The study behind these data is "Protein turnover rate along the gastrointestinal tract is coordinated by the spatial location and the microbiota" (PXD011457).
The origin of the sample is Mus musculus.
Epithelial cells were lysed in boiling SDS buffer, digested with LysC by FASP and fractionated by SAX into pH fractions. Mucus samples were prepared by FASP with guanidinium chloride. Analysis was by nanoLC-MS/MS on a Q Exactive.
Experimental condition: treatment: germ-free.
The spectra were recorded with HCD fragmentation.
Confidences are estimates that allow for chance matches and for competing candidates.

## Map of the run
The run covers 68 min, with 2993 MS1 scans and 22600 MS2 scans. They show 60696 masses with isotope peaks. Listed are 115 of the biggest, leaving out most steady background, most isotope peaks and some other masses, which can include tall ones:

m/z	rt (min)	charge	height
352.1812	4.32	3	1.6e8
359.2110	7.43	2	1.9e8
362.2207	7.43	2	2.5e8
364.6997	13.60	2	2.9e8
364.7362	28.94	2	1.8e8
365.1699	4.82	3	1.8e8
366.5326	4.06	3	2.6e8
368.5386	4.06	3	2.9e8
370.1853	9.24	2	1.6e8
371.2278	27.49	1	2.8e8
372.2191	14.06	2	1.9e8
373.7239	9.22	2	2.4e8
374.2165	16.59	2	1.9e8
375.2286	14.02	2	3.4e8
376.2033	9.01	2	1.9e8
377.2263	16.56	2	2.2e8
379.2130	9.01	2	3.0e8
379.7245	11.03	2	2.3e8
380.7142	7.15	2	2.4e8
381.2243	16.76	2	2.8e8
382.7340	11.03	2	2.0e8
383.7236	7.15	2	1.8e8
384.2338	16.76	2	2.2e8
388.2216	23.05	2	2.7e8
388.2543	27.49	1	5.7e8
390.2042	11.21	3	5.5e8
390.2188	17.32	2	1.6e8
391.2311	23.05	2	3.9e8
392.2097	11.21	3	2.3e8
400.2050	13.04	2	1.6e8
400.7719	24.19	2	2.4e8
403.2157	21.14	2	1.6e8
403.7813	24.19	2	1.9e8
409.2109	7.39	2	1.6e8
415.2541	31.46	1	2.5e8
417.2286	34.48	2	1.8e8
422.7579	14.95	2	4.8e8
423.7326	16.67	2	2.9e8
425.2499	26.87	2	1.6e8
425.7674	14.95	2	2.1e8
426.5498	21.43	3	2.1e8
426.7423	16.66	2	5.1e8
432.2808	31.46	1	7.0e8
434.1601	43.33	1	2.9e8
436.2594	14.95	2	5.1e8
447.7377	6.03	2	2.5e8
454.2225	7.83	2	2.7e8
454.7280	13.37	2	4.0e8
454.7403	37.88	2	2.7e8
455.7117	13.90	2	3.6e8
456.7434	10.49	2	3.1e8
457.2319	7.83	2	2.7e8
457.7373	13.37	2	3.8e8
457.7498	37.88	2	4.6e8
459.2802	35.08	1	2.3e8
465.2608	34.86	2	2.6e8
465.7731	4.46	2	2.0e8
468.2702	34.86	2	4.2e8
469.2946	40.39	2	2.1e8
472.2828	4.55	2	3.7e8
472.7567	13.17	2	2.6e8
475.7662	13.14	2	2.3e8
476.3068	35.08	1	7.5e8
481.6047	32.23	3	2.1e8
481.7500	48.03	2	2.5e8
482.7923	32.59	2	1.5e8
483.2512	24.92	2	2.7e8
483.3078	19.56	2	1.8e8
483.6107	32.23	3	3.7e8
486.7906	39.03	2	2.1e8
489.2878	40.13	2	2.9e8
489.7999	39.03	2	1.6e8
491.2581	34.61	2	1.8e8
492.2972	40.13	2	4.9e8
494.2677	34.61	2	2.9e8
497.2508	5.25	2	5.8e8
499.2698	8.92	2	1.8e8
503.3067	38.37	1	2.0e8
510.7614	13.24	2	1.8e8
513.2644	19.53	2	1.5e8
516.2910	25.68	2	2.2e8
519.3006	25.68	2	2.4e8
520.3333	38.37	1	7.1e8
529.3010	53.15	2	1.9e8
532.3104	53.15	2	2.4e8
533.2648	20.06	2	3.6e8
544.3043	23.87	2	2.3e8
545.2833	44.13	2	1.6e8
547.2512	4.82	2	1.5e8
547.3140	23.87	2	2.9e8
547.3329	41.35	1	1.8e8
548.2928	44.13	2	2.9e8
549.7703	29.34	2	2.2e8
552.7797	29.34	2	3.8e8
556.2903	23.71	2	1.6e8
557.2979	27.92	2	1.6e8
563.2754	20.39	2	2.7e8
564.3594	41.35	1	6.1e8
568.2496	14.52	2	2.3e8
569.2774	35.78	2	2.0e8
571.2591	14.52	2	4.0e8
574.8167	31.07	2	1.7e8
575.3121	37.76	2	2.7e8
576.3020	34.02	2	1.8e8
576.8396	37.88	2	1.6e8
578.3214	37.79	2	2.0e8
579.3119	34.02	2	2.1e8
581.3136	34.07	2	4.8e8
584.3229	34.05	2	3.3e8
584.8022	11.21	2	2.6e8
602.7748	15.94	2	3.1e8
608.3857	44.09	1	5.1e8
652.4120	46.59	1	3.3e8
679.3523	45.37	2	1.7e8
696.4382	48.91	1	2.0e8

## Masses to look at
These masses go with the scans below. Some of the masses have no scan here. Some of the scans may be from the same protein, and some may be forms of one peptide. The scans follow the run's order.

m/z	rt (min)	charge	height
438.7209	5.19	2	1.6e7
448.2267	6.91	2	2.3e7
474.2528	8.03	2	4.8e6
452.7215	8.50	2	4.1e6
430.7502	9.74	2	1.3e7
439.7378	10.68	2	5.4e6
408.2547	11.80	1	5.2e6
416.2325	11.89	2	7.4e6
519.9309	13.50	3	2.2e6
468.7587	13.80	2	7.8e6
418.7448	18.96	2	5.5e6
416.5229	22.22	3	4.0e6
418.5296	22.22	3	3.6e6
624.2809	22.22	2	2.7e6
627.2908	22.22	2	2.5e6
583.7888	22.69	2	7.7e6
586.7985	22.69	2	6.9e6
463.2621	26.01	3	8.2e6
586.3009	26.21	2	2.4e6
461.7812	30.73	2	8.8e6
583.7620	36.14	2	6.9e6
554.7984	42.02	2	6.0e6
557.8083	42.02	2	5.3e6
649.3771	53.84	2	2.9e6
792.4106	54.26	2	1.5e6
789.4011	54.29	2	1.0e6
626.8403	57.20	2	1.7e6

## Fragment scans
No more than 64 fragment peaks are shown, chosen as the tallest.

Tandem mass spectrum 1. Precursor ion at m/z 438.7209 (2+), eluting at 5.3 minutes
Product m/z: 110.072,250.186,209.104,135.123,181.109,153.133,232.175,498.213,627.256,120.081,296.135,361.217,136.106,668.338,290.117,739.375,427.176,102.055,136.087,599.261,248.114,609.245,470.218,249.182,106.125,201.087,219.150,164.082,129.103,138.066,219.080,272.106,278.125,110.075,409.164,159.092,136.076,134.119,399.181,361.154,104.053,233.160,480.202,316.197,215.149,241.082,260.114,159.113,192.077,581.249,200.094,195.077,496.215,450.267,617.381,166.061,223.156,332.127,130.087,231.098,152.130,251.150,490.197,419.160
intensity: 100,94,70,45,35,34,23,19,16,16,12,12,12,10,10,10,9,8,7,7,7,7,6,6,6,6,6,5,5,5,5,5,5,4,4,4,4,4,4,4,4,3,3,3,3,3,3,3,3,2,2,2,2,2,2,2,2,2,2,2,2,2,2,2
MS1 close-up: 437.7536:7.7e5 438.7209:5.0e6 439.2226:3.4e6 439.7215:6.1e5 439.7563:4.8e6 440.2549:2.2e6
Peak identities: 102.055 immonium E; 104.053 immonium M; 110.072 immonium H; 135.123 y1-H2O+; 136.106 y1-NH3+; 153.133 y1+; 181.109 a2+; 201.087 internal AE; 209.104 b2+; 219.080 internal SM; 232.175 y2-H2O+; 233.160 y2-NH3+; 250.186 y2+; 272.106 internal ASM-H2O; 278.125 b3-H2O+; 290.117 internal ASM; 296.135 b3+; 332.127 internal MAE; 361.154 internal ASMA; 361.217 y3-H2O+; 399.181 a4+; 409.164 b4-H2O+; 419.160 internal SMAE; 427.176 b4+; 450.267 y4+; 470.218 a5+; 480.202 b5-H2O+; 498.213 b5+; 599.261 a6+; 609.245 b6-H2O+; 627.256 b6+; 668.338 y6+; 739.375 y7+
Best candidate: HASMAEPK(+6) (secure)
Source protein: Beta-2-microglobulin (B2m, P01887)

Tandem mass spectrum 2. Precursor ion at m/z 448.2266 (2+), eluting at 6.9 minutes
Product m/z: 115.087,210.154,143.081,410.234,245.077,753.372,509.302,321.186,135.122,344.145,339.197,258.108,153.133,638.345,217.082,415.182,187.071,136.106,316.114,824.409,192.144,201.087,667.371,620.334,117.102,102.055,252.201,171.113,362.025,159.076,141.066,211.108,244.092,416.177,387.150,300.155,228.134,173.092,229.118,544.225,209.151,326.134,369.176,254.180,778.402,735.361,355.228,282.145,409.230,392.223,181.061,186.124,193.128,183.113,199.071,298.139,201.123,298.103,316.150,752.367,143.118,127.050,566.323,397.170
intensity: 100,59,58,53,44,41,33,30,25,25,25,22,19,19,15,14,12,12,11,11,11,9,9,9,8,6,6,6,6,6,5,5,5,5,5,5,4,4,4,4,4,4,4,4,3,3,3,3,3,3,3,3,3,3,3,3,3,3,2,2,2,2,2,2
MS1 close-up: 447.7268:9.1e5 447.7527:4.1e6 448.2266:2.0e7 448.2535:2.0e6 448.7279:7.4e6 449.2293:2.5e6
Peak identities: 102.055 immonium E; 115.087 a2+; 135.122 y1-H2O+; 136.106 y1-NH3+; 143.081 b2+; 143.118 internal VA-CO; 153.133 y1+; 159.076 internal AD-CO; 171.113 internal VA; 173.092 internal AE-CO; 187.071 internal AD; 192.144 y2-H2O+; 193.128 y2-NH3+; 201.087 internal AE; 201.123 internal EV-CO; 210.154 y2+; 211.108 internal EV-H2O; 217.082 internal DE-CO; 229.118 internal EV; 245.077 internal DE; 258.108 b3+; 282.145 internal EVA-H2O; 298.103 internal ADE-H2O; 300.155 internal EVA; 316.114 internal ADE; 321.186 y3-H2O+; 326.134 internal DEV-H2O; 339.197 y3+; 344.145 internal DEV; 387.150 b4+; 392.223 y4-H2O+; 410.234 y4+; 415.182 internal ADEV; 509.302 y5+; 620.334 y6-H2O+; 638.345 y6+; 735.361 y7-H2O+; 753.372 y7+; 824.409 y8+
Best candidate: AADEVAEGK(+6) (secure)
Source protein: Fumarate hydratase, mitochondrial (Fh, P97807)

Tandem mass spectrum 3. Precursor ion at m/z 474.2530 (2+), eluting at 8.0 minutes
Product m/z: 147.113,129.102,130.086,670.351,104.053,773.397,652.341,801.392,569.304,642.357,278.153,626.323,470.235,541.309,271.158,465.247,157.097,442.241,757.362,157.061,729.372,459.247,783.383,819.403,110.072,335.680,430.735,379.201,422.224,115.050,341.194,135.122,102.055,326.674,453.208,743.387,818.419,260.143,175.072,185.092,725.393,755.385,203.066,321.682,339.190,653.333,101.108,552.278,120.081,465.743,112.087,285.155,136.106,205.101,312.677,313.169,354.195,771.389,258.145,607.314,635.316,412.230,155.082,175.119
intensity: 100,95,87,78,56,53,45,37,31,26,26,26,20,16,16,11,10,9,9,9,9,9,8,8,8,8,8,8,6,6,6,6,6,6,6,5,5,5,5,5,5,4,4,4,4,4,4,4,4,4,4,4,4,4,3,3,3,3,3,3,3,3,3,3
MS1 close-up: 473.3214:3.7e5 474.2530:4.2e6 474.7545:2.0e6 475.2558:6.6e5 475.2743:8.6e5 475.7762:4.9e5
Peak identities: 101.108 immonium K; 102.055 immonium E; 104.053 immonium M; 112.087 immonium R-NH3; 129.102 y1-H2O+; 130.086 y1-NH3+; 147.113 y1+; 157.097 a2+; 185.092 b2+; 260.143 y2-H2O+; 278.153 y2+; 285.155 b5++; 326.674 b6-H2O++; 335.680 b6++; 341.194 b3+; 379.201 y3+; 422.224 y7-NH3++; 430.735 y7++; 442.241 a4+; 453.208 b4-NH3+; 465.247 prec-H2O++; 465.743 prec-NH3++; 470.235 b4+; 541.309 a5+; 552.278 b5-NH3+; 569.304 b5+; 607.314 y5+; 642.357 a6+; 652.341 b6-H2O+; 670.351 b6+; 773.397 a7+; 783.383 b7-H2O+; 801.392 b7+
Best candidate: SPREVTMK (secure)
Source protein: Spectrin alpha chain, non-erythrocytic 1 (Sptan1, P16546)

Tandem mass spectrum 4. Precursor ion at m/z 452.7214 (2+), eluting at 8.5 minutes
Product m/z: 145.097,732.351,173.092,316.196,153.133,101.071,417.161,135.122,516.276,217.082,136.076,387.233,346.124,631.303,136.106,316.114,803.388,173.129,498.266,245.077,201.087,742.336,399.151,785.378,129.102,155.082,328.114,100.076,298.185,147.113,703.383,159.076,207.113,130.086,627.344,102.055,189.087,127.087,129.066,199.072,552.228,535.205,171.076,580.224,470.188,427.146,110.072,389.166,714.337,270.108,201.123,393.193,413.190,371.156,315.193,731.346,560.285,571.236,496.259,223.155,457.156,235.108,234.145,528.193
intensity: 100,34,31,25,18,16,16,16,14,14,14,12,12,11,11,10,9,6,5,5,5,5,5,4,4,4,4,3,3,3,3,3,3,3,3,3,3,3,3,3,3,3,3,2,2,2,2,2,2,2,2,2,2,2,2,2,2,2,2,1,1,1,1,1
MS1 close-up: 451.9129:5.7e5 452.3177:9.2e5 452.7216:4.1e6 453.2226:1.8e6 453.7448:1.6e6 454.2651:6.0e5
Peak identities: 102.055 immonium E; 135.122 y1-H2O+; 136.076 immonium Y; 136.106 y1-NH3+; 145.097 a2+; 153.133 y1+; 155.082 b2-H2O+; 173.092 b2+; 189.087 internal TD-CO; 199.072 internal TD-H2O; 201.087 internal EA; 207.113 internal AY-CO; 217.082 internal TD; 235.108 internal AY; 245.077 internal DE; 298.185 y2-H2O+; 316.114 internal DEA; 316.196 y2+; 328.114 internal TDE-H2O; 346.124 internal TDE; 371.156 b4-H2O+; 387.233 y3+; 389.166 b4+; 393.193 y7-H2O++; 417.161 internal ATDE; 498.266 y4-H2O+; 516.276 y4+; 571.236 b6-H2O+; 631.303 y5+; 714.337 y6-H2O+; 732.351 y6+; 785.378 y7-H2O+; 803.388 y7+
Best candidate: TATDEAYK(+6) (secure)
Source protein: Spectrin alpha chain, non-erythrocytic 1 (Sptan1, P16546)

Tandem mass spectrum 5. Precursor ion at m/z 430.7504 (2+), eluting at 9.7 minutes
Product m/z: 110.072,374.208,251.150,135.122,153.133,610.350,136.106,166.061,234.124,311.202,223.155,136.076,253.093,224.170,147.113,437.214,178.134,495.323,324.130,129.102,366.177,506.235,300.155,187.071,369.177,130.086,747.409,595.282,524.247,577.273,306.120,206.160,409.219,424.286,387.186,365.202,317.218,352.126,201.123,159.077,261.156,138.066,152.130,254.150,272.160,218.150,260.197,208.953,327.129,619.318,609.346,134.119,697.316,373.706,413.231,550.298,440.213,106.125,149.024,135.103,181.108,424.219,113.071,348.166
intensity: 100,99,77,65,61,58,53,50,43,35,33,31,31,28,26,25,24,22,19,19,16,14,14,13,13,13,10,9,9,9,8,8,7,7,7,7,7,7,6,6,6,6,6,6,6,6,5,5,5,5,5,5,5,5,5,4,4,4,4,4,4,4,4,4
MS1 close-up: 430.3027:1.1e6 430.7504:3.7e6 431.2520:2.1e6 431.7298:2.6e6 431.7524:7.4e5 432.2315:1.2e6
Peak identities: 110.072 immonium H; 135.122 y1-H2O+; 136.106 y1-NH3+; 153.133 y1+; 159.077 internal SA; 187.071 internal DA; 201.123 internal LS; 206.160 y2-H2O+; 223.155 a2+; 224.170 y2+; 251.150 b2+; 253.093 internal HD; 254.150 internal ALS-H2O; 272.160 internal ALS; 300.155 internal DAL; 311.202 y3+; 324.130 internal HDA; 348.166 b3-H2O+; 365.202 y7-H2O++; 366.177 b3+; 374.208 y7++; 387.186 internal DALS; 409.219 a4+; 424.286 y4+; 437.214 b4+; 495.323 y5+; 550.298 b5+; 610.350 y6+; 619.318 b6-H2O+; 747.409 y7+
Best candidate: LHDALSAK(+6) (secure)
Source protein: Fumarate hydratase, mitochondrial (Fh, P97807)

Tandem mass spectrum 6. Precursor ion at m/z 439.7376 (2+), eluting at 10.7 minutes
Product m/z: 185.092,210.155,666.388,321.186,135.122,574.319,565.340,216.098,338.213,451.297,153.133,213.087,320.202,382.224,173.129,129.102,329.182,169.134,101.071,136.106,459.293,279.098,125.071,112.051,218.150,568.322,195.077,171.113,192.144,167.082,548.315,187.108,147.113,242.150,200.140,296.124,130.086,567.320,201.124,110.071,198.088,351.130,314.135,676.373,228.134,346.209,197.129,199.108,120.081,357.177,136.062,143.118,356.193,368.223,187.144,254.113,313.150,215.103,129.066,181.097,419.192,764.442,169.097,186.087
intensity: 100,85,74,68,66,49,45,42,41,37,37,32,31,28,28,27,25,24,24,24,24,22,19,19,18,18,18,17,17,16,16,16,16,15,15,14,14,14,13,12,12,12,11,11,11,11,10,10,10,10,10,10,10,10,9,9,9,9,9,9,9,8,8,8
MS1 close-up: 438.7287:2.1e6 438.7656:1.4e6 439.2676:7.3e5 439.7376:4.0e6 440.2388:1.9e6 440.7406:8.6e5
Peak identities: 101.071 immonium Q; 135.122 y1-H2O+; 136.106 y1-NH3+; 153.133 y1+; 171.113 internal PT-CO; 181.097 internal PT-H2O; 185.092 a2+; 186.087 internal QG; 192.144 y2-H2O+; 195.077 b2-H2O+; 198.088 internal TN-H2O; 199.108 internal PT; 200.140 internal NL-CO; 210.155 y2+; 213.087 b2+; 216.098 internal TN; 228.134 internal NL; 242.150 internal LQ; 296.124 b3-H2O+; 313.150 internal PTN; 314.135 b3+; 320.202 y3-H2O+; 321.186 y3-NH3+; 329.182 internal TNL; 338.213 y3+; 356.193 internal NLQ; 382.224 y7++; 451.297 y4+; 548.315 y5-NH3+; 565.340 y5+; 666.388 y6+
Best candidate: DPTNLQGK(+6) (secure)
Source protein: Spectrin alpha chain, non-erythrocytic 1 (Sptan1, P16546)

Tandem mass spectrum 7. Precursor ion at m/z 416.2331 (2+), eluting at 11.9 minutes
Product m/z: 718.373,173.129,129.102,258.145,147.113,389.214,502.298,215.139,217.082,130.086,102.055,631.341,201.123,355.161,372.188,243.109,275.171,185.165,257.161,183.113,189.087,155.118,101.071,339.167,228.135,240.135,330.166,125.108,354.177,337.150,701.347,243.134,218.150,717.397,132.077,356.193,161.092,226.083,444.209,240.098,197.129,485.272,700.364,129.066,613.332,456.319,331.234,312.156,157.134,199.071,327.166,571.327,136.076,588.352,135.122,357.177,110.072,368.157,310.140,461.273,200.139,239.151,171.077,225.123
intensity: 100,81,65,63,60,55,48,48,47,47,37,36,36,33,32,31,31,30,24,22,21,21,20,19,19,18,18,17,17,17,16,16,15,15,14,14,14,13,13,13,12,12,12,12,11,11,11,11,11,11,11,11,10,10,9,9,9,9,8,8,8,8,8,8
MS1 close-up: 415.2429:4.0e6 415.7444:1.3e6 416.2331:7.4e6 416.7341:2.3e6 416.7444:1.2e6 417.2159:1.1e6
Peak identities: 101.071 immonium Q; 102.055 immonium E; 129.102 y1-H2O+; 130.086 y1-NH3+; 147.113 y1+; 173.129 a2+; 183.113 b2-H2O+; 189.087 internal SE-CO; 199.071 internal SE-H2O; 200.139 internal LN-CO; 201.123 b2+; 215.139 internal EL-CO; 217.082 internal SE; 225.123 internal EL-H2O; 228.135 internal LN; 243.109 internal NQ; 243.134 internal EL; 257.161 y2-H2O+; 258.145 y2-NH3+; 275.171 y2+; 312.156 b3-H2O+; 330.166 b3+; 339.167 internal ELN-H2O; 356.193 internal LNQ; 357.177 internal ELN; 372.188 y3-NH3+; 389.214 y3+; 444.209 internal SELN; 485.272 y4-NH3+; 502.298 y4+; 613.332 y5-H2O+; 631.341 y5+; 700.364 y6-H2O+; 701.347 y6-NH3+; 718.373 y6+
Best candidate: LSELNQK (secure)
Source protein: Spectrin alpha chain, non-erythrocytic 1 (Sptan1, P16546)

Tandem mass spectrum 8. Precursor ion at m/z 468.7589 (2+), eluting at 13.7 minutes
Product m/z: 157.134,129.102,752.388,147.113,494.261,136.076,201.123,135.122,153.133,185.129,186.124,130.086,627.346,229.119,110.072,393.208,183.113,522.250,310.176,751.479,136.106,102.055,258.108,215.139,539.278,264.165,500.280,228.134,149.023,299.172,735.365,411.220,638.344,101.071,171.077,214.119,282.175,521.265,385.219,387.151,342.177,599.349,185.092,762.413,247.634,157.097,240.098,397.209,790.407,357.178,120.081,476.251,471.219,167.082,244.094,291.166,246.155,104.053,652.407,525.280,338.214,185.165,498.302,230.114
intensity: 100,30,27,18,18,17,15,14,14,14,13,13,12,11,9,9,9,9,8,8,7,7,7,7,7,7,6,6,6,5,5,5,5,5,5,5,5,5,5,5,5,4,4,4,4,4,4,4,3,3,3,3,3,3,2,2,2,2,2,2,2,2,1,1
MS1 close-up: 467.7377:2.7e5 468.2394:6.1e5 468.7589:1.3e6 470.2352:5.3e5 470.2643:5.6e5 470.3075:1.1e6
Peak identities: 101.071 immonium Q; 102.055 immonium E; 135.122 y1-H2O+; 136.106 y1-NH3+; 153.133 y1+; 157.134 a2+; 185.129 b2+; 186.124 internal NV-CO; 214.119 internal NV; 228.134 internal IN; 230.114 internal QE-CO; 240.098 internal QE-H2O; 258.108 internal QE; 264.165 y2-H2O+; 282.175 y2+; 299.172 b3+; 342.177 internal NVQ; 357.178 internal VQE; 387.151 internal QEE; 393.208 y3-H2O+; 411.220 y3+; 471.219 internal NVQE; 521.265 y4-H2O+; 522.250 y4-NH3+; 539.278 y4+; 638.344 y5+; 735.365 y6-NH3+; 752.388 y6+
Best candidate: AINVQEEK(+6) (secure)
Source protein: Spectrin alpha chain, non-erythrocytic 1 (Sptan1, P16546)

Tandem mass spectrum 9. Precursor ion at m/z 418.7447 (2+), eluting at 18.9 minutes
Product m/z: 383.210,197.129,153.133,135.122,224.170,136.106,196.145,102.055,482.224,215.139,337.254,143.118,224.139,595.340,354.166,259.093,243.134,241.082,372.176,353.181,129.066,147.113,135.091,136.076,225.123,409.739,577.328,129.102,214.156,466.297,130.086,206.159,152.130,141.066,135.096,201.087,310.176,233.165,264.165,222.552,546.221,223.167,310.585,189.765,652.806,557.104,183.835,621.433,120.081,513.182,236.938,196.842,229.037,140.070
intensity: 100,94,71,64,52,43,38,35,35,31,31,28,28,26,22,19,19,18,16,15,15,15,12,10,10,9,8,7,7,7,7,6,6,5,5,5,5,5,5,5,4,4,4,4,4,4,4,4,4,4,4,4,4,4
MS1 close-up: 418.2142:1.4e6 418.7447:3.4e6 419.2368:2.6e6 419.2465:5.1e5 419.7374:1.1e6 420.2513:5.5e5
Peak identities: 102.055 immonium E; 135.122 y1-H2O+; 136.106 y1-NH3+; 153.133 y1+; 206.159 y2-H2O+; 214.156 a2+; 224.139 b2-H2O+; 224.170 y2+; 225.123 b2-NH3+; 337.254 y3+; 353.181 b3-H2O+; 354.166 b3-NH3+; 372.176 internal LEE; 409.739 prec-H2O++; 466.297 y4+; 482.224 b4-H2O+; 577.328 y5-H2O+; 595.340 y5+
Best candidate: QLEELAK(+6) (secure)
Source protein: Glutathione synthetase (Gss, P51855)

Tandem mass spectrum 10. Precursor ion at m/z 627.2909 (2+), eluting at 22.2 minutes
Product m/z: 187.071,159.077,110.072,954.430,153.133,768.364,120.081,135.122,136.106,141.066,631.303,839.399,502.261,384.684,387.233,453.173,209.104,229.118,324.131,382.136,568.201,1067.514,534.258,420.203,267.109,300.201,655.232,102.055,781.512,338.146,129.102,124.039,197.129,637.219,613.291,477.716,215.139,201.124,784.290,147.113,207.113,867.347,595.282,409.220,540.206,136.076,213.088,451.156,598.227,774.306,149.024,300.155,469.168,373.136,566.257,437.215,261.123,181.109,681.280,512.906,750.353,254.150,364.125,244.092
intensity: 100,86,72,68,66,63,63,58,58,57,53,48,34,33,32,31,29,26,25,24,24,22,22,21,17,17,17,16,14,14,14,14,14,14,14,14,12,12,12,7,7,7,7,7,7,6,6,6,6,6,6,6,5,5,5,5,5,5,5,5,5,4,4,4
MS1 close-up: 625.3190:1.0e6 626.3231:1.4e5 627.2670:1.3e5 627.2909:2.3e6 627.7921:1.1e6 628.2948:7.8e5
Peak identities: 102.055 immonium E; 110.072 immonium H; 120.081 immonium F; 135.122 y1-H2O+; 136.106 y1-NH3+; 153.133 y1+; 159.077 a2+; 181.109 internal AH-CO; 187.071 b2+; 201.124 internal ID-CO; 209.104 internal AH; 229.118 internal ID; 267.109 internal HE; 300.155 b3+; 300.201 y2+; 324.131 internal DAH; 338.146 internal AHE; 364.125 internal HED-H2O; 382.136 internal HED; 384.684 y6++; 387.233 y3+; 420.203 y7++; 437.215 internal IDAH; 453.173 internal DAHE; 469.168 internal HEDS; 477.716 y8++; 502.261 y4+; 534.258 y9++; 613.291 y5-H2O+; 631.303 y5+; 750.353 y6-H2O+; 768.364 y6+; 839.399 y7+; 867.347 b8+; 954.430 y8+; 1067.514 y9+
Best candidate: GEIDAHEDSFK(+6) (secure)
Source protein: Spectrin alpha chain, non-erythrocytic 1 (Sptan1, P16546)

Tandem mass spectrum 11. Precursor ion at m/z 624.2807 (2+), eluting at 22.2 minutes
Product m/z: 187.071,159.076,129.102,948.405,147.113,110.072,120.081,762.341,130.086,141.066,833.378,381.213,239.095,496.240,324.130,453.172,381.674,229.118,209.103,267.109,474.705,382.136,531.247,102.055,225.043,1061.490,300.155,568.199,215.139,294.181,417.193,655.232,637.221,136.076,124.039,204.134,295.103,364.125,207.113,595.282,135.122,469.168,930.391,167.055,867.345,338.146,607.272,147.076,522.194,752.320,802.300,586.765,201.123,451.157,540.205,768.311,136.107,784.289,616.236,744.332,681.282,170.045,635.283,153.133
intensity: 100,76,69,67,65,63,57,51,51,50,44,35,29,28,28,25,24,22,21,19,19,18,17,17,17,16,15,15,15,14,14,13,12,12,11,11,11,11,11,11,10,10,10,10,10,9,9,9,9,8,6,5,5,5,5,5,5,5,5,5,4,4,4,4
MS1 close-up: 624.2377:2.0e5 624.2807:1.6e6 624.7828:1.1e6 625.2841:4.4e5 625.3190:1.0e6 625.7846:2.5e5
Compared with scan 10, this peptide measures about 6.02 Da lighter. Shared peaks include that scan's b2+, b3+ and b8+. Moved by the same mass: that scan's y1+ to 147.113, y2+ to 294.181, y3+ to 381.213, y4+ to 496.240, y6+ to 762.341.
Peak identities: 102.055 immonium E; 110.072 immonium H; 120.081 immonium F; 129.102 y1-H2O+; 130.086 y1-NH3+; 147.113 y1+; 159.076 a2+; 187.071 b2+; 201.123 internal ID-CO; 209.103 internal AH; 229.118 internal ID; 267.109 internal HE; 294.181 y2+; 300.155 b3+; 324.130 internal DAH; 338.146 internal AHE; 364.125 internal HED-H2O; 381.213 y3+; 381.674 y6++; 382.136 internal HED; 417.193 y7++; 453.172 internal DAHE; 469.168 internal HEDS; 474.705 y8++; 496.240 y4+; 531.247 y9++; 586.765 y10-H2O++; 607.272 y5-H2O+; 744.332 y6-H2O+; 752.320 b7+; 762.341 y6+; 833.378 y7+; 867.345 b8+; 930.391 y8-H2O+; 948.405 y8+; 1061.490 y9+
Best candidate: GEIDAHEDSFK (secure)
Source protein: Spectrin alpha chain, non-erythrocytic 1 (Sptan1, P16546)

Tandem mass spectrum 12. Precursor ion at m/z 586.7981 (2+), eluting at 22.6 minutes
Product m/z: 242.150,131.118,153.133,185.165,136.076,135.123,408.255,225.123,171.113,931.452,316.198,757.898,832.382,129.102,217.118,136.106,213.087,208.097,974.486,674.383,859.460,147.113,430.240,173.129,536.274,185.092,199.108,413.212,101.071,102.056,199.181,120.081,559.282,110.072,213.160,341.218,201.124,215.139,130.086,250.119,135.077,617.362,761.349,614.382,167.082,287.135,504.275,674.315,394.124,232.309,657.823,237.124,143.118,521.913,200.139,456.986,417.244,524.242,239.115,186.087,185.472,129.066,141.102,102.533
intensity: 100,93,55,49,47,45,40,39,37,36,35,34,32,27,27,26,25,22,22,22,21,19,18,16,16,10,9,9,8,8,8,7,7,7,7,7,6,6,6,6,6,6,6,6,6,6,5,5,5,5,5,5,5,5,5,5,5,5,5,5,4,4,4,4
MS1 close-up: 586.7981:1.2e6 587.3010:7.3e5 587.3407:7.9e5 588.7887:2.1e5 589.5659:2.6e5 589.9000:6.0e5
Peak identities: 101.071 immonium Q; 102.056 immonium E; 135.123 y1-H2O+; 136.076 immonium Y; 136.106 y1-NH3+; 153.133 y1+; 225.123 b2-NH3+; 242.150 b2+; 316.198 y2+; 341.218 b3+; 413.212 y3-NH3+; 430.240 y3+; 559.282 y4+; 674.315 y5+; 761.349 y6+; 832.382 y7+; 931.452 y8+
Best candidate: LQVASDENYK(+6) (secure)
Source protein: Spectrin alpha chain, non-erythrocytic 1 (Sptan1, P16546)

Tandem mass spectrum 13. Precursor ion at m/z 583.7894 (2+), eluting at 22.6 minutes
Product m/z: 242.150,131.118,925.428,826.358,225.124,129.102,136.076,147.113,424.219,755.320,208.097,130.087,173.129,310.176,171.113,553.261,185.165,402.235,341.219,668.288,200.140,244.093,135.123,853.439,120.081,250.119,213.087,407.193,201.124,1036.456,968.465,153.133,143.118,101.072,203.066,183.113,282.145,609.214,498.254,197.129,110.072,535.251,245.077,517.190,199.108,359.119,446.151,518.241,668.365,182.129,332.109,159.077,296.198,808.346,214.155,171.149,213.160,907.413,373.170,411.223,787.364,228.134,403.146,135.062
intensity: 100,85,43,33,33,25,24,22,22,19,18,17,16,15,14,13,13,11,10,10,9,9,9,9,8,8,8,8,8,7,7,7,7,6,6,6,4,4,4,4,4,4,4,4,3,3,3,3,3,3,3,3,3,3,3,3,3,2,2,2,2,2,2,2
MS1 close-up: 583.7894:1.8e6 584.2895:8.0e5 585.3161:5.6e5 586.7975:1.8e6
Compared with scan 12, the neutral mass is about 6.02 Da lighter. Shared peaks include scan 12's b2+ and b3+. Moved by the same mass: that scan's y1+ to 147.113, y2+ to 310.176, y3+ to 424.219, y4+ to 553.261, y5+ to 668.288.
Peak identities: 101.072 immonium Q; 129.102 y1-H2O+; 130.087 y1-NH3+; 136.076 immonium Y; 143.118 internal VA-CO; 147.113 y1+; 159.077 internal AS; 171.113 internal VA; 200.140 internal QV-CO; 203.066 internal SD; 214.155 a2+; 225.124 b2-NH3+; 228.134 internal QV; 242.150 b2+; 244.093 internal EN; 245.077 internal DE; 310.176 y2+; 332.109 internal SDE; 341.219 b3+; 359.119 internal DEN; 373.170 internal VASD; 403.146 internal ASDE; 407.193 y3-NH3+; 424.219 y3+; 446.151 internal SDEN; 518.241 y9-H2O++; 535.251 y4-H2O+; 553.261 y4+; 668.288 y5+; 755.320 y6+; 808.346 y7-H2O+; 826.358 y7+; 907.413 y8-H2O+; 925.428 y8+; 1036.456 y9-NH3+
Best candidate: LQVASDENYK (secure)
Source protein: Spectrin alpha chain, non-erythrocytic 1 (Sptan1, P16546)

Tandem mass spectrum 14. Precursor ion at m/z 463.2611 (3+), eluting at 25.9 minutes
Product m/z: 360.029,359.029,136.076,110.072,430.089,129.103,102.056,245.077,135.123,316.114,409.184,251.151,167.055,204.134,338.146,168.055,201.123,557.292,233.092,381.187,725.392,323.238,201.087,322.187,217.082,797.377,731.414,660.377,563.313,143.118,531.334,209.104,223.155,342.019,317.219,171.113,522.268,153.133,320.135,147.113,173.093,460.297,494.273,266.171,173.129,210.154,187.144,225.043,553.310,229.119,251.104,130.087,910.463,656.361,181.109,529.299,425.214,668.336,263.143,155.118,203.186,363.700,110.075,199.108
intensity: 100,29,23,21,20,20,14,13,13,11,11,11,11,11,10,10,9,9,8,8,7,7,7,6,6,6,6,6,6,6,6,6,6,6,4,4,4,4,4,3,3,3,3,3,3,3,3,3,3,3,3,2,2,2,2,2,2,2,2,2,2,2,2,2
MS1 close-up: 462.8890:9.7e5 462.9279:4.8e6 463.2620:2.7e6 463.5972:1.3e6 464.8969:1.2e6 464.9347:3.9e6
Peak identities: 102.056 immonium E; 129.103 y1-H2O+; 130.087 y1-NH3+; 147.113 y1+; 266.171 y4++; 531.334 y4+; 563.313 b10++; 656.361 b6+; 660.377 y5+; 731.414 y6+
Best candidate: KLSQQAAELRDK isolated at M+1 (uncertain)
Source protein: Golgin subfamily A member 4 (Golga4, Q91VW5), if the peptide is right

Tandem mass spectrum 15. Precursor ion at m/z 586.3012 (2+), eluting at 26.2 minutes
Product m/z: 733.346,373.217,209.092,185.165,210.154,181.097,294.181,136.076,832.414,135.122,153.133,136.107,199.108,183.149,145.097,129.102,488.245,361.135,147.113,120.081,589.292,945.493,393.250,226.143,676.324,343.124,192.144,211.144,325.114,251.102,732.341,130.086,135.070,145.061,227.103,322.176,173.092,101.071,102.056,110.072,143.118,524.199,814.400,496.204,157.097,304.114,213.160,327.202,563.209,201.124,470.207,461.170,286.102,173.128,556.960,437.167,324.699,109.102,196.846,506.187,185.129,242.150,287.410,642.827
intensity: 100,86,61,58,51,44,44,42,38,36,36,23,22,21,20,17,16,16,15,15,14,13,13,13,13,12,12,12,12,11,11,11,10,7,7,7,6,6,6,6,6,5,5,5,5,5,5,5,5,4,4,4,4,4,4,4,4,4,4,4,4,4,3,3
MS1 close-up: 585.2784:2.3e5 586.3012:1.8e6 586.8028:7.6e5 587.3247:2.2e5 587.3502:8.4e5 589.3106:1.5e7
Peak identities: 102.056 a1+; 129.102 internal VG-CO; 135.122 y1-H2O+; 136.076 immonium Y; 136.107 y1-NH3+; 145.061 internal GS; 153.133 y1+; 157.097 internal VG; 183.149 internal PI-CO; 185.165 internal IV-CO; 192.144 y2-H2O+; 199.108 a2+; 209.092 b2-H2O+; 210.154 y2+; 211.144 internal PI; 213.160 internal IV; 227.103 b2+; 286.102 internal STD-H2O; 304.114 internal STD; 322.176 b3-H2O+; 361.135 internal GSTD; 373.217 y3+; 437.167 internal TDYG; 488.245 y4+; 589.292 y5+; 676.324 y6+; 733.346 y7+; 814.400 y8-H2O+; 832.414 y8+; 945.493 y9+
Best candidate: EPIVGSTDYGK(+6) (secure)
Source protein: Spectrin alpha chain, non-erythrocytic 1 (Sptan1, P16546)

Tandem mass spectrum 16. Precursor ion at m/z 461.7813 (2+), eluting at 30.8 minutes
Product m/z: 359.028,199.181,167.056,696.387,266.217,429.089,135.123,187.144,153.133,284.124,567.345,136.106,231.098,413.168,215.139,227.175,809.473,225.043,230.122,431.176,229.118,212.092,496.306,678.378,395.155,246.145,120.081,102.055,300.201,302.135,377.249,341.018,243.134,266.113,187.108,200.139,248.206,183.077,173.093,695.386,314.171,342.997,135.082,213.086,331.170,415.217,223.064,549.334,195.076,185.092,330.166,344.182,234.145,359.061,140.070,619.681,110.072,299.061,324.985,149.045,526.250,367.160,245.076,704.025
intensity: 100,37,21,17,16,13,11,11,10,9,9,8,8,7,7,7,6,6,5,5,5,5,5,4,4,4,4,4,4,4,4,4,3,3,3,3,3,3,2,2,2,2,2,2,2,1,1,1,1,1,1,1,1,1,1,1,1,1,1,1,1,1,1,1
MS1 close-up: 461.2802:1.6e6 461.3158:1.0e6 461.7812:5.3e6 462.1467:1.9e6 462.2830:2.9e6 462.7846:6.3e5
Peak identities: 102.055 immonium E; 135.123 y1-H2O+; 136.106 y1-NH3+; 153.133 y1+; 199.181 a2+; 227.175 b2+; 248.206 y2-H2O+; 266.217 y2+; 284.124 internal EAT-H2O; 302.135 internal EAT; 314.171 internal LEA; 344.182 internal TEL; 377.249 y3-H2O+; 415.217 internal LEAT; 431.176 internal EATE; 496.306 y4+; 549.334 y5-H2O+; 567.345 y5+; 678.378 y6-H2O+; 696.387 y6+; 809.473 y7+
Best candidate: LLEATELK(+6) (secure)
Source protein: Spectrin alpha chain, non-erythrocytic 1 (Sptan1, P16546)

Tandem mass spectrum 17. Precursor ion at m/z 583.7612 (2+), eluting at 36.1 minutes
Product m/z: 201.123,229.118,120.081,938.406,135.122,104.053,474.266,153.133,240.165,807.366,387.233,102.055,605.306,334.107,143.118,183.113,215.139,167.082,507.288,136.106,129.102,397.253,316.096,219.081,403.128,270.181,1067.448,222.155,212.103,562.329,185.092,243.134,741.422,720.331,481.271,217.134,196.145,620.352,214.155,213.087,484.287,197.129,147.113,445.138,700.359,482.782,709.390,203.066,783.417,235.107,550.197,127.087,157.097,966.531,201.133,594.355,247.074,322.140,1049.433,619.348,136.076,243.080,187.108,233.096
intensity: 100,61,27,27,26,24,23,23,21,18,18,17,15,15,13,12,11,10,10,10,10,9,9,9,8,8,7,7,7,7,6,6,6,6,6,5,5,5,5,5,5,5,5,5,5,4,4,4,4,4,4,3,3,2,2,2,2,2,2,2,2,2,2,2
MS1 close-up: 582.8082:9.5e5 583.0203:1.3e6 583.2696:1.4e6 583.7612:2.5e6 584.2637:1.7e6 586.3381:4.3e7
Peak identities: 102.055 immonium E; 104.053 immonium M; 120.081 immonium F; 135.122 y1-H2O+; 136.106 y1-NH3+; 153.133 y1+; 201.123 a2+; 203.066 internal SD; 219.081 internal MS; 222.155 y2-H2O+; 229.118 b2+; 235.107 internal SF; 240.165 y2+; 247.074 internal DM; 316.096 internal MSD-H2O; 322.140 internal SFS; 334.107 internal MSD; 387.233 y3+; 474.266 y4+; 605.306 y5+; 720.331 y6+; 807.366 y7+; 938.406 y8+; 1049.433 y9-H2O+; 1067.448 y9+
Best candidate: VEMSDMSFSK(+6) (secure)
Source protein: Beta-2-microglobulin (B2m, P01887)

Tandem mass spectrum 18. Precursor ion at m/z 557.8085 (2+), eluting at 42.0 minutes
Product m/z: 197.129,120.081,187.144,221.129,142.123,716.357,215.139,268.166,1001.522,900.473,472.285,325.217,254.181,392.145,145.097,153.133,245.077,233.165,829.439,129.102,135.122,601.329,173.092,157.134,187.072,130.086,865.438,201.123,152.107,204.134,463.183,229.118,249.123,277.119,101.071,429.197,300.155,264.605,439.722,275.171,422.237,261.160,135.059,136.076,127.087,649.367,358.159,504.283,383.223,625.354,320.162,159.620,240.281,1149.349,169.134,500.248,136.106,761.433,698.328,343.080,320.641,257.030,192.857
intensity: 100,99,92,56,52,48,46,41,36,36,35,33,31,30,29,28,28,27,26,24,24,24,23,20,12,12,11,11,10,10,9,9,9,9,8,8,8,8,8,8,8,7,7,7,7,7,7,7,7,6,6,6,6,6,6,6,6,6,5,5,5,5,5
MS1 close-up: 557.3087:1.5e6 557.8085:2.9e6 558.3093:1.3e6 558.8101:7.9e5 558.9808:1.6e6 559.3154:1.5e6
Peak identities: 120.081 immonium F; 135.122 y1-H2O+; 136.106 y1-NH3+; 145.097 internal TA-CO; 153.133 y1+; 173.092 internal TA; 187.144 a2+; 197.129 b2-H2O+; 201.123 internal LD-CO; 215.139 b2+; 229.118 internal LD; 245.077 internal DE; 249.123 internal EF-CO; 254.181 y2+; 268.166 b3-H2O+; 277.119 internal EF; 300.155 internal ALD; 320.162 internal FAT; 325.217 y3+; 358.159 internal LDE; 392.145 internal DEF; 429.197 internal ALDE; 463.183 internal DEFA; 472.285 y4+; 601.329 y5+; 716.357 y6+; 829.439 y7+; 900.473 y8+; 1001.522 y9+
Best candidate: ITALDEFATK(+6) (secure)
Source protein: Spectrin alpha chain, non-erythrocytic 1 (Sptan1, P16546)

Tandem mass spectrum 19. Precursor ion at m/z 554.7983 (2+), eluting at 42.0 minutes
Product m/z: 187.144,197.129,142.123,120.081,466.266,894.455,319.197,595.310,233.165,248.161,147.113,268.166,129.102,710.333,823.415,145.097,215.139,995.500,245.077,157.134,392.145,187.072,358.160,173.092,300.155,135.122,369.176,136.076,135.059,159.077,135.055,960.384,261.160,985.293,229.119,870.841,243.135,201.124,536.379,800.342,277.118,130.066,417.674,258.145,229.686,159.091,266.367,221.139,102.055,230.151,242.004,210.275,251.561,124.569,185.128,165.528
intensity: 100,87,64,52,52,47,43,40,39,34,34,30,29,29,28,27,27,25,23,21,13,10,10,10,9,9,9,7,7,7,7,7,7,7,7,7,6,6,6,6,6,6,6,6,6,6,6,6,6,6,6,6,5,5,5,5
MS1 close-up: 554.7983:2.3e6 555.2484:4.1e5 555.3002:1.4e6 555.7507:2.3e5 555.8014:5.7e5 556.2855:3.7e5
Against scan 18, this peptide measures about 6.02 Da lighter. The peaks in common include scan 18's b2+. Moved by the same mass: that scan's y1+ to 147.113, y2+ to 248.161, y3+ to 319.197, y4+ to 466.266, y5+ to 595.310.
Peak identities: 102.055 immonium E; 120.081 immonium F; 129.102 y1-H2O+; 145.097 internal TA-CO; 147.113 y1+; 157.134 internal AL-CO; 173.092 internal TA; 185.128 internal AL; 187.144 a2+; 197.129 b2-H2O+; 201.124 internal LD-CO; 215.139 b2+; 229.119 internal LD; 230.151 y2-H2O+; 245.077 internal DE; 248.161 y2+; 268.166 b3-H2O+; 277.118 internal EF; 300.155 internal ALD; 319.197 y3+; 358.160 internal LDE; 392.145 internal DEF; 466.266 y4+; 595.310 y5+; 710.333 y6+; 823.415 y7+; 894.455 y8+; 995.500 y9+
Best candidate: ITALDEFATK (secure)
Source protein: Spectrin alpha chain, non-erythrocytic 1 (Sptan1, P16546)

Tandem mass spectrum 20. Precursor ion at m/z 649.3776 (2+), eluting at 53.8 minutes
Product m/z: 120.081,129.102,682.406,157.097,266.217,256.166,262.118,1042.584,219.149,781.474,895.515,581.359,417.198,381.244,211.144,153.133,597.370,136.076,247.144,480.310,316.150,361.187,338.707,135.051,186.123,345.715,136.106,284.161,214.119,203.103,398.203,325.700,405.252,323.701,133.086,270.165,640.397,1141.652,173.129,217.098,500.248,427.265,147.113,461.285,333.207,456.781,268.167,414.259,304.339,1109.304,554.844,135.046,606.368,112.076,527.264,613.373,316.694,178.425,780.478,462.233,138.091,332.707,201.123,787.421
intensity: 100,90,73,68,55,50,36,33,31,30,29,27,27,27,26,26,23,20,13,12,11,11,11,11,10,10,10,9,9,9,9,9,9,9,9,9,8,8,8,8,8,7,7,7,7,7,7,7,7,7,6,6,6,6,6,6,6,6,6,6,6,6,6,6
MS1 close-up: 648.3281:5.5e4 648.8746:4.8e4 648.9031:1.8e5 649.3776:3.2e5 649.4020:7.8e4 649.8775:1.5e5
Peak identities: 120.081 immonium F; 129.102 a2+; 136.106 y1-NH3+; 153.133 y1+; 157.097 b2+; 173.129 internal VT-CO; 186.123 internal NV-CO; 201.123 internal VT; 203.103 internal TT; 214.119 internal NV; 219.149 internal VF-CO; 247.144 internal VF; 256.166 b3+; 262.118 internal FN; 266.217 y2+; 316.150 internal TVD; 361.187 internal VFN; 381.244 y3+; 417.198 internal TTVD; 462.233 internal FNVT; 480.310 y4+; 500.248 b5-NH3+; 581.359 y5+; 682.406 y6+; 781.474 y7+; 895.515 y8+; 1042.584 y9+; 1141.652 y10+
Best candidate: GVVFNVTTVDLK(+6) (secure)
Source protein: Chloride intracellular channel protein (Clic5, A0A668KLB7)

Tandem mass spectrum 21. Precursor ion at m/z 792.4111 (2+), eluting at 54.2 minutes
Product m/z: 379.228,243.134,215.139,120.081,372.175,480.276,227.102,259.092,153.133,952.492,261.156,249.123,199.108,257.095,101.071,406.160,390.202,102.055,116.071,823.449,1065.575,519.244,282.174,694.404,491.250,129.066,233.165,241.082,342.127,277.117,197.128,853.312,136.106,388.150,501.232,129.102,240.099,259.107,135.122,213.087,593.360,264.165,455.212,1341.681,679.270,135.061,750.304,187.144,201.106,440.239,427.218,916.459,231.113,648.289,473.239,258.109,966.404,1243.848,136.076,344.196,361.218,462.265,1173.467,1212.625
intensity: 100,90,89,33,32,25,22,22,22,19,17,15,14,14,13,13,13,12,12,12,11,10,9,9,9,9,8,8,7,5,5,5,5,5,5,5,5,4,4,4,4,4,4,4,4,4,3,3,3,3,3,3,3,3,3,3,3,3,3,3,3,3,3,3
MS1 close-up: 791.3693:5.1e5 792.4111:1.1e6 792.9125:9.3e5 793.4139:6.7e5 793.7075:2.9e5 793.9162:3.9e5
Peak identities: 102.055 immonium E; 120.081 immonium F; 135.122 y1-H2O+; 136.106 y1-NH3+; 153.133 y1+; 199.108 internal TP; 215.139 a2+; 227.102 internal PE; 241.082 internal EE-H2O; 243.134 b2+; 249.123 internal EF-CO; 259.092 internal EE; 259.107 internal EF-H2O; 264.165 y2-H2O+; 277.117 internal EF; 282.174 y2+; 361.218 y3-H2O+; 372.175 b3+; 379.228 y3+; 388.150 internal EEF-H2O; 390.202 internal EFL; 406.160 internal EEF; 462.265 y4-H2O+; 480.276 y4+; 491.250 a4+; 501.232 b4-H2O+; 519.244 b4+; 593.360 y5+; 694.404 y6+; 823.449 y7+; 952.492 y8+; 1065.575 y9+; 1341.681 y11+
Best candidate: IEEFLEETLTPEK(+6) (secure)
Source protein: Chloride intracellular channel protein (Clic5, A0A668KLB7)

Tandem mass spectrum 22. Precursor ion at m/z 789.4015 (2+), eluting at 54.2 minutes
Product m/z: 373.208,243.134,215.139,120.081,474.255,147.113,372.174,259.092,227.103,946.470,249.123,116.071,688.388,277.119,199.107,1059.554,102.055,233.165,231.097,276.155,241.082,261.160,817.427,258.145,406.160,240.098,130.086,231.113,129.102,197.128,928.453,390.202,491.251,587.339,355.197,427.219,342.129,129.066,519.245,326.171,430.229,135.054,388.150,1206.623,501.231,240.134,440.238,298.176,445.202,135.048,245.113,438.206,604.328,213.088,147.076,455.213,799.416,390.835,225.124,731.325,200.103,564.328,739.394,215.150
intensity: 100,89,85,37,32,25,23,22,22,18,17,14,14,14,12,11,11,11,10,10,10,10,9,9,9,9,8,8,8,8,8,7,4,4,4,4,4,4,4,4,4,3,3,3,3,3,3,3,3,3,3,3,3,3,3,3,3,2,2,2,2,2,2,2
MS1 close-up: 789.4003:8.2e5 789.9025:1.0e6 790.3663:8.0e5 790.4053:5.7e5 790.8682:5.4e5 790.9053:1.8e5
Against scan 21, the neutral mass is about 6.02 Da lighter. The peaks in common include scan 21's b2+, b3+ and b4+. Moved by the same mass: scan 21's y1+ to 147.113, y2+ to 276.155, y3+ to 373.208, y4+ to 474.255, y5+ to 587.339.
Peak identities: 102.055 immonium E; 120.081 immonium F; 129.102 y1-H2O+; 130.086 y1-NH3+; 147.113 y1+; 199.107 internal TP; 213.088 internal ET-H2O; 215.139 a2+; 225.124 b2-H2O+; 227.103 internal PE; 231.097 internal ET; 233.165 internal FL-CO; 241.082 internal EE-H2O; 243.134 b2+; 249.123 internal EF-CO; 258.145 y2-H2O+; 259.092 internal EE; 261.160 internal FL; 276.155 y2+; 277.119 internal EF; 355.197 y3-H2O+; 372.174 b3+; 373.208 y3+; 388.150 internal EEF-H2O; 390.202 internal EFL; 406.160 internal EEF; 474.255 y4+; 491.251 a4+; 501.231 b4-H2O+; 519.245 b4+; 587.339 y5+; 688.388 y6+; 799.416 y7-H2O+; 817.427 y7+; 928.453 y8-H2O+; 946.470 y8+; 1059.554 y9+; 1206.623 y10+
Best candidate: IEEFLEETLTPEK (secure)
Source protein: Chloride intracellular channel protein (Clic5, A0A668KLB7)

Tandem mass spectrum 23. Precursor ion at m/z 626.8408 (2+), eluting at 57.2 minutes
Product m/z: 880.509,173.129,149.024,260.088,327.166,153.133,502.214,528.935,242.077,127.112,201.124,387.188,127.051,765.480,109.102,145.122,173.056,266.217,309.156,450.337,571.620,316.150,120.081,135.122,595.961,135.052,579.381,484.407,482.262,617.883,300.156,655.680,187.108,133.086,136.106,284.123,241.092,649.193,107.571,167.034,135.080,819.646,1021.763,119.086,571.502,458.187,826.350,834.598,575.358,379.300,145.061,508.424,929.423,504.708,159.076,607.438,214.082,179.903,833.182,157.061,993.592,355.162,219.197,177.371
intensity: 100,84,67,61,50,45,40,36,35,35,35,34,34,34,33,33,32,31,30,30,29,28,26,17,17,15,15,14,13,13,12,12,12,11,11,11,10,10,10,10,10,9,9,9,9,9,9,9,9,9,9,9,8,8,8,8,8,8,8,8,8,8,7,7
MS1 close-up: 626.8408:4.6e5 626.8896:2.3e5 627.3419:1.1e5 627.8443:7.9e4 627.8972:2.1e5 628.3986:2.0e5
Peak identities: 135.122 y1-H2O+; 136.106 y1-NH3+; 145.061 a2+; 153.133 y1+; 173.056 b2+; 242.077 b3-H2O+; 260.088 b3+; 266.217 y2+; 300.156 internal VEA; 316.150 internal DSL; 355.162 b4-H2O+; 379.300 y3+; 387.188 internal SVEA; 450.337 y4+; 579.381 y5+; 765.480 y7+; 880.509 y8+; 993.592 y9+
Best candidate: GDSLDSVEALIK(+6) (uncertain); else GDSLDSVEALLK(+6) (uncertain)
Source protein: Spectrin alpha chain, non-erythrocytic 1 (Sptan1, P16546)

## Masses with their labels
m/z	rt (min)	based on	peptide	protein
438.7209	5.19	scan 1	HASMAEPK(+6)	B2m
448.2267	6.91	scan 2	AADEVAEGK(+6)	Fh
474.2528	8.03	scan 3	SPREVTMK	Sptan1
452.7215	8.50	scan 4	TATDEAYK(+6)	Sptan1
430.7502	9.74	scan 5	LHDALSAK(+6)	Fh
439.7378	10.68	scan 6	DPTNLQGK(+6)	Sptan1
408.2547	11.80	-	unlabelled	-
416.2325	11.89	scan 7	LSELNQK	Sptan1
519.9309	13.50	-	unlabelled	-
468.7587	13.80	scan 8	AINVQEEK(+6)	Sptan1
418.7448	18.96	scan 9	QLEELAK(+6)	Gss
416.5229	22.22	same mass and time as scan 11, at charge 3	GEIDAHEDSFK	Sptan1
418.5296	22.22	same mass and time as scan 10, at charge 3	GEIDAHEDSFK(+6)	Sptan1
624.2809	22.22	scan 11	GEIDAHEDSFK	Sptan1
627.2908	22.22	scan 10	GEIDAHEDSFK(+6)	Sptan1
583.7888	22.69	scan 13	LQVASDENYK	Sptan1
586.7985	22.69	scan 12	LQVASDENYK(+6)	Sptan1
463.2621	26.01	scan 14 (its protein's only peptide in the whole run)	KLSQQAAELRDK isolated at M+1 (only a guess)	Golga4, if the peptide is right (rests on one peptide)
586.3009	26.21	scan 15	EPIVGSTDYGK(+6)	Sptan1
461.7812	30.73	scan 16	LLEATELK(+6)	Sptan1
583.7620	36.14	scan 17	VEMSDMSFSK(+6)	B2m
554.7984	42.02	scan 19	ITALDEFATK	Sptan1
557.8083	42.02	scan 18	ITALDEFATK(+6)	Sptan1
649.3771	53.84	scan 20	GVVFNVTTVDLK(+6)	Clic5
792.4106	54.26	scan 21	IEEFLEETLTPEK(+6)	Clic5
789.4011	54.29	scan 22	IEEFLEETLTPEK	Clic5
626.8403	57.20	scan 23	GDSLDSVEALIK(+6) (I or L uncertain)	Sptan1

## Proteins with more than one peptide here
- Scans 1 and 17: 2 peptides of Beta-2-microglobulin (B2m, P01887). These scans cover residues 69-78 and 104-111 of its 119 residues.
- Scans 2 and 5: 2 peptides of Fumarate hydratase, mitochondrial (Fh, P97807). These scans cover residues 120-128 and 211-218 of its 507 residues.
- Scans 3, 4, 6, 7, 8, 10, 11, 12, 13, 15, 16, 18, 19 and 23: 11 peptides of Spectrin alpha chain, non-erythrocytic 1 (Sptan1, P16546). These scans cover residues 64-81, 408-418, 496-507, 523-532, 595-602, 663-670, 865-871, 910-920, 982-989 and 1493-1500 of its 2472 residues.
- Scans 20, 21 and 22: 2 peptides of Chloride intracellular channel protein (Clic5, A0A668KLB7). These scans cover residues 280-291 and 322-334 of its 485 residues.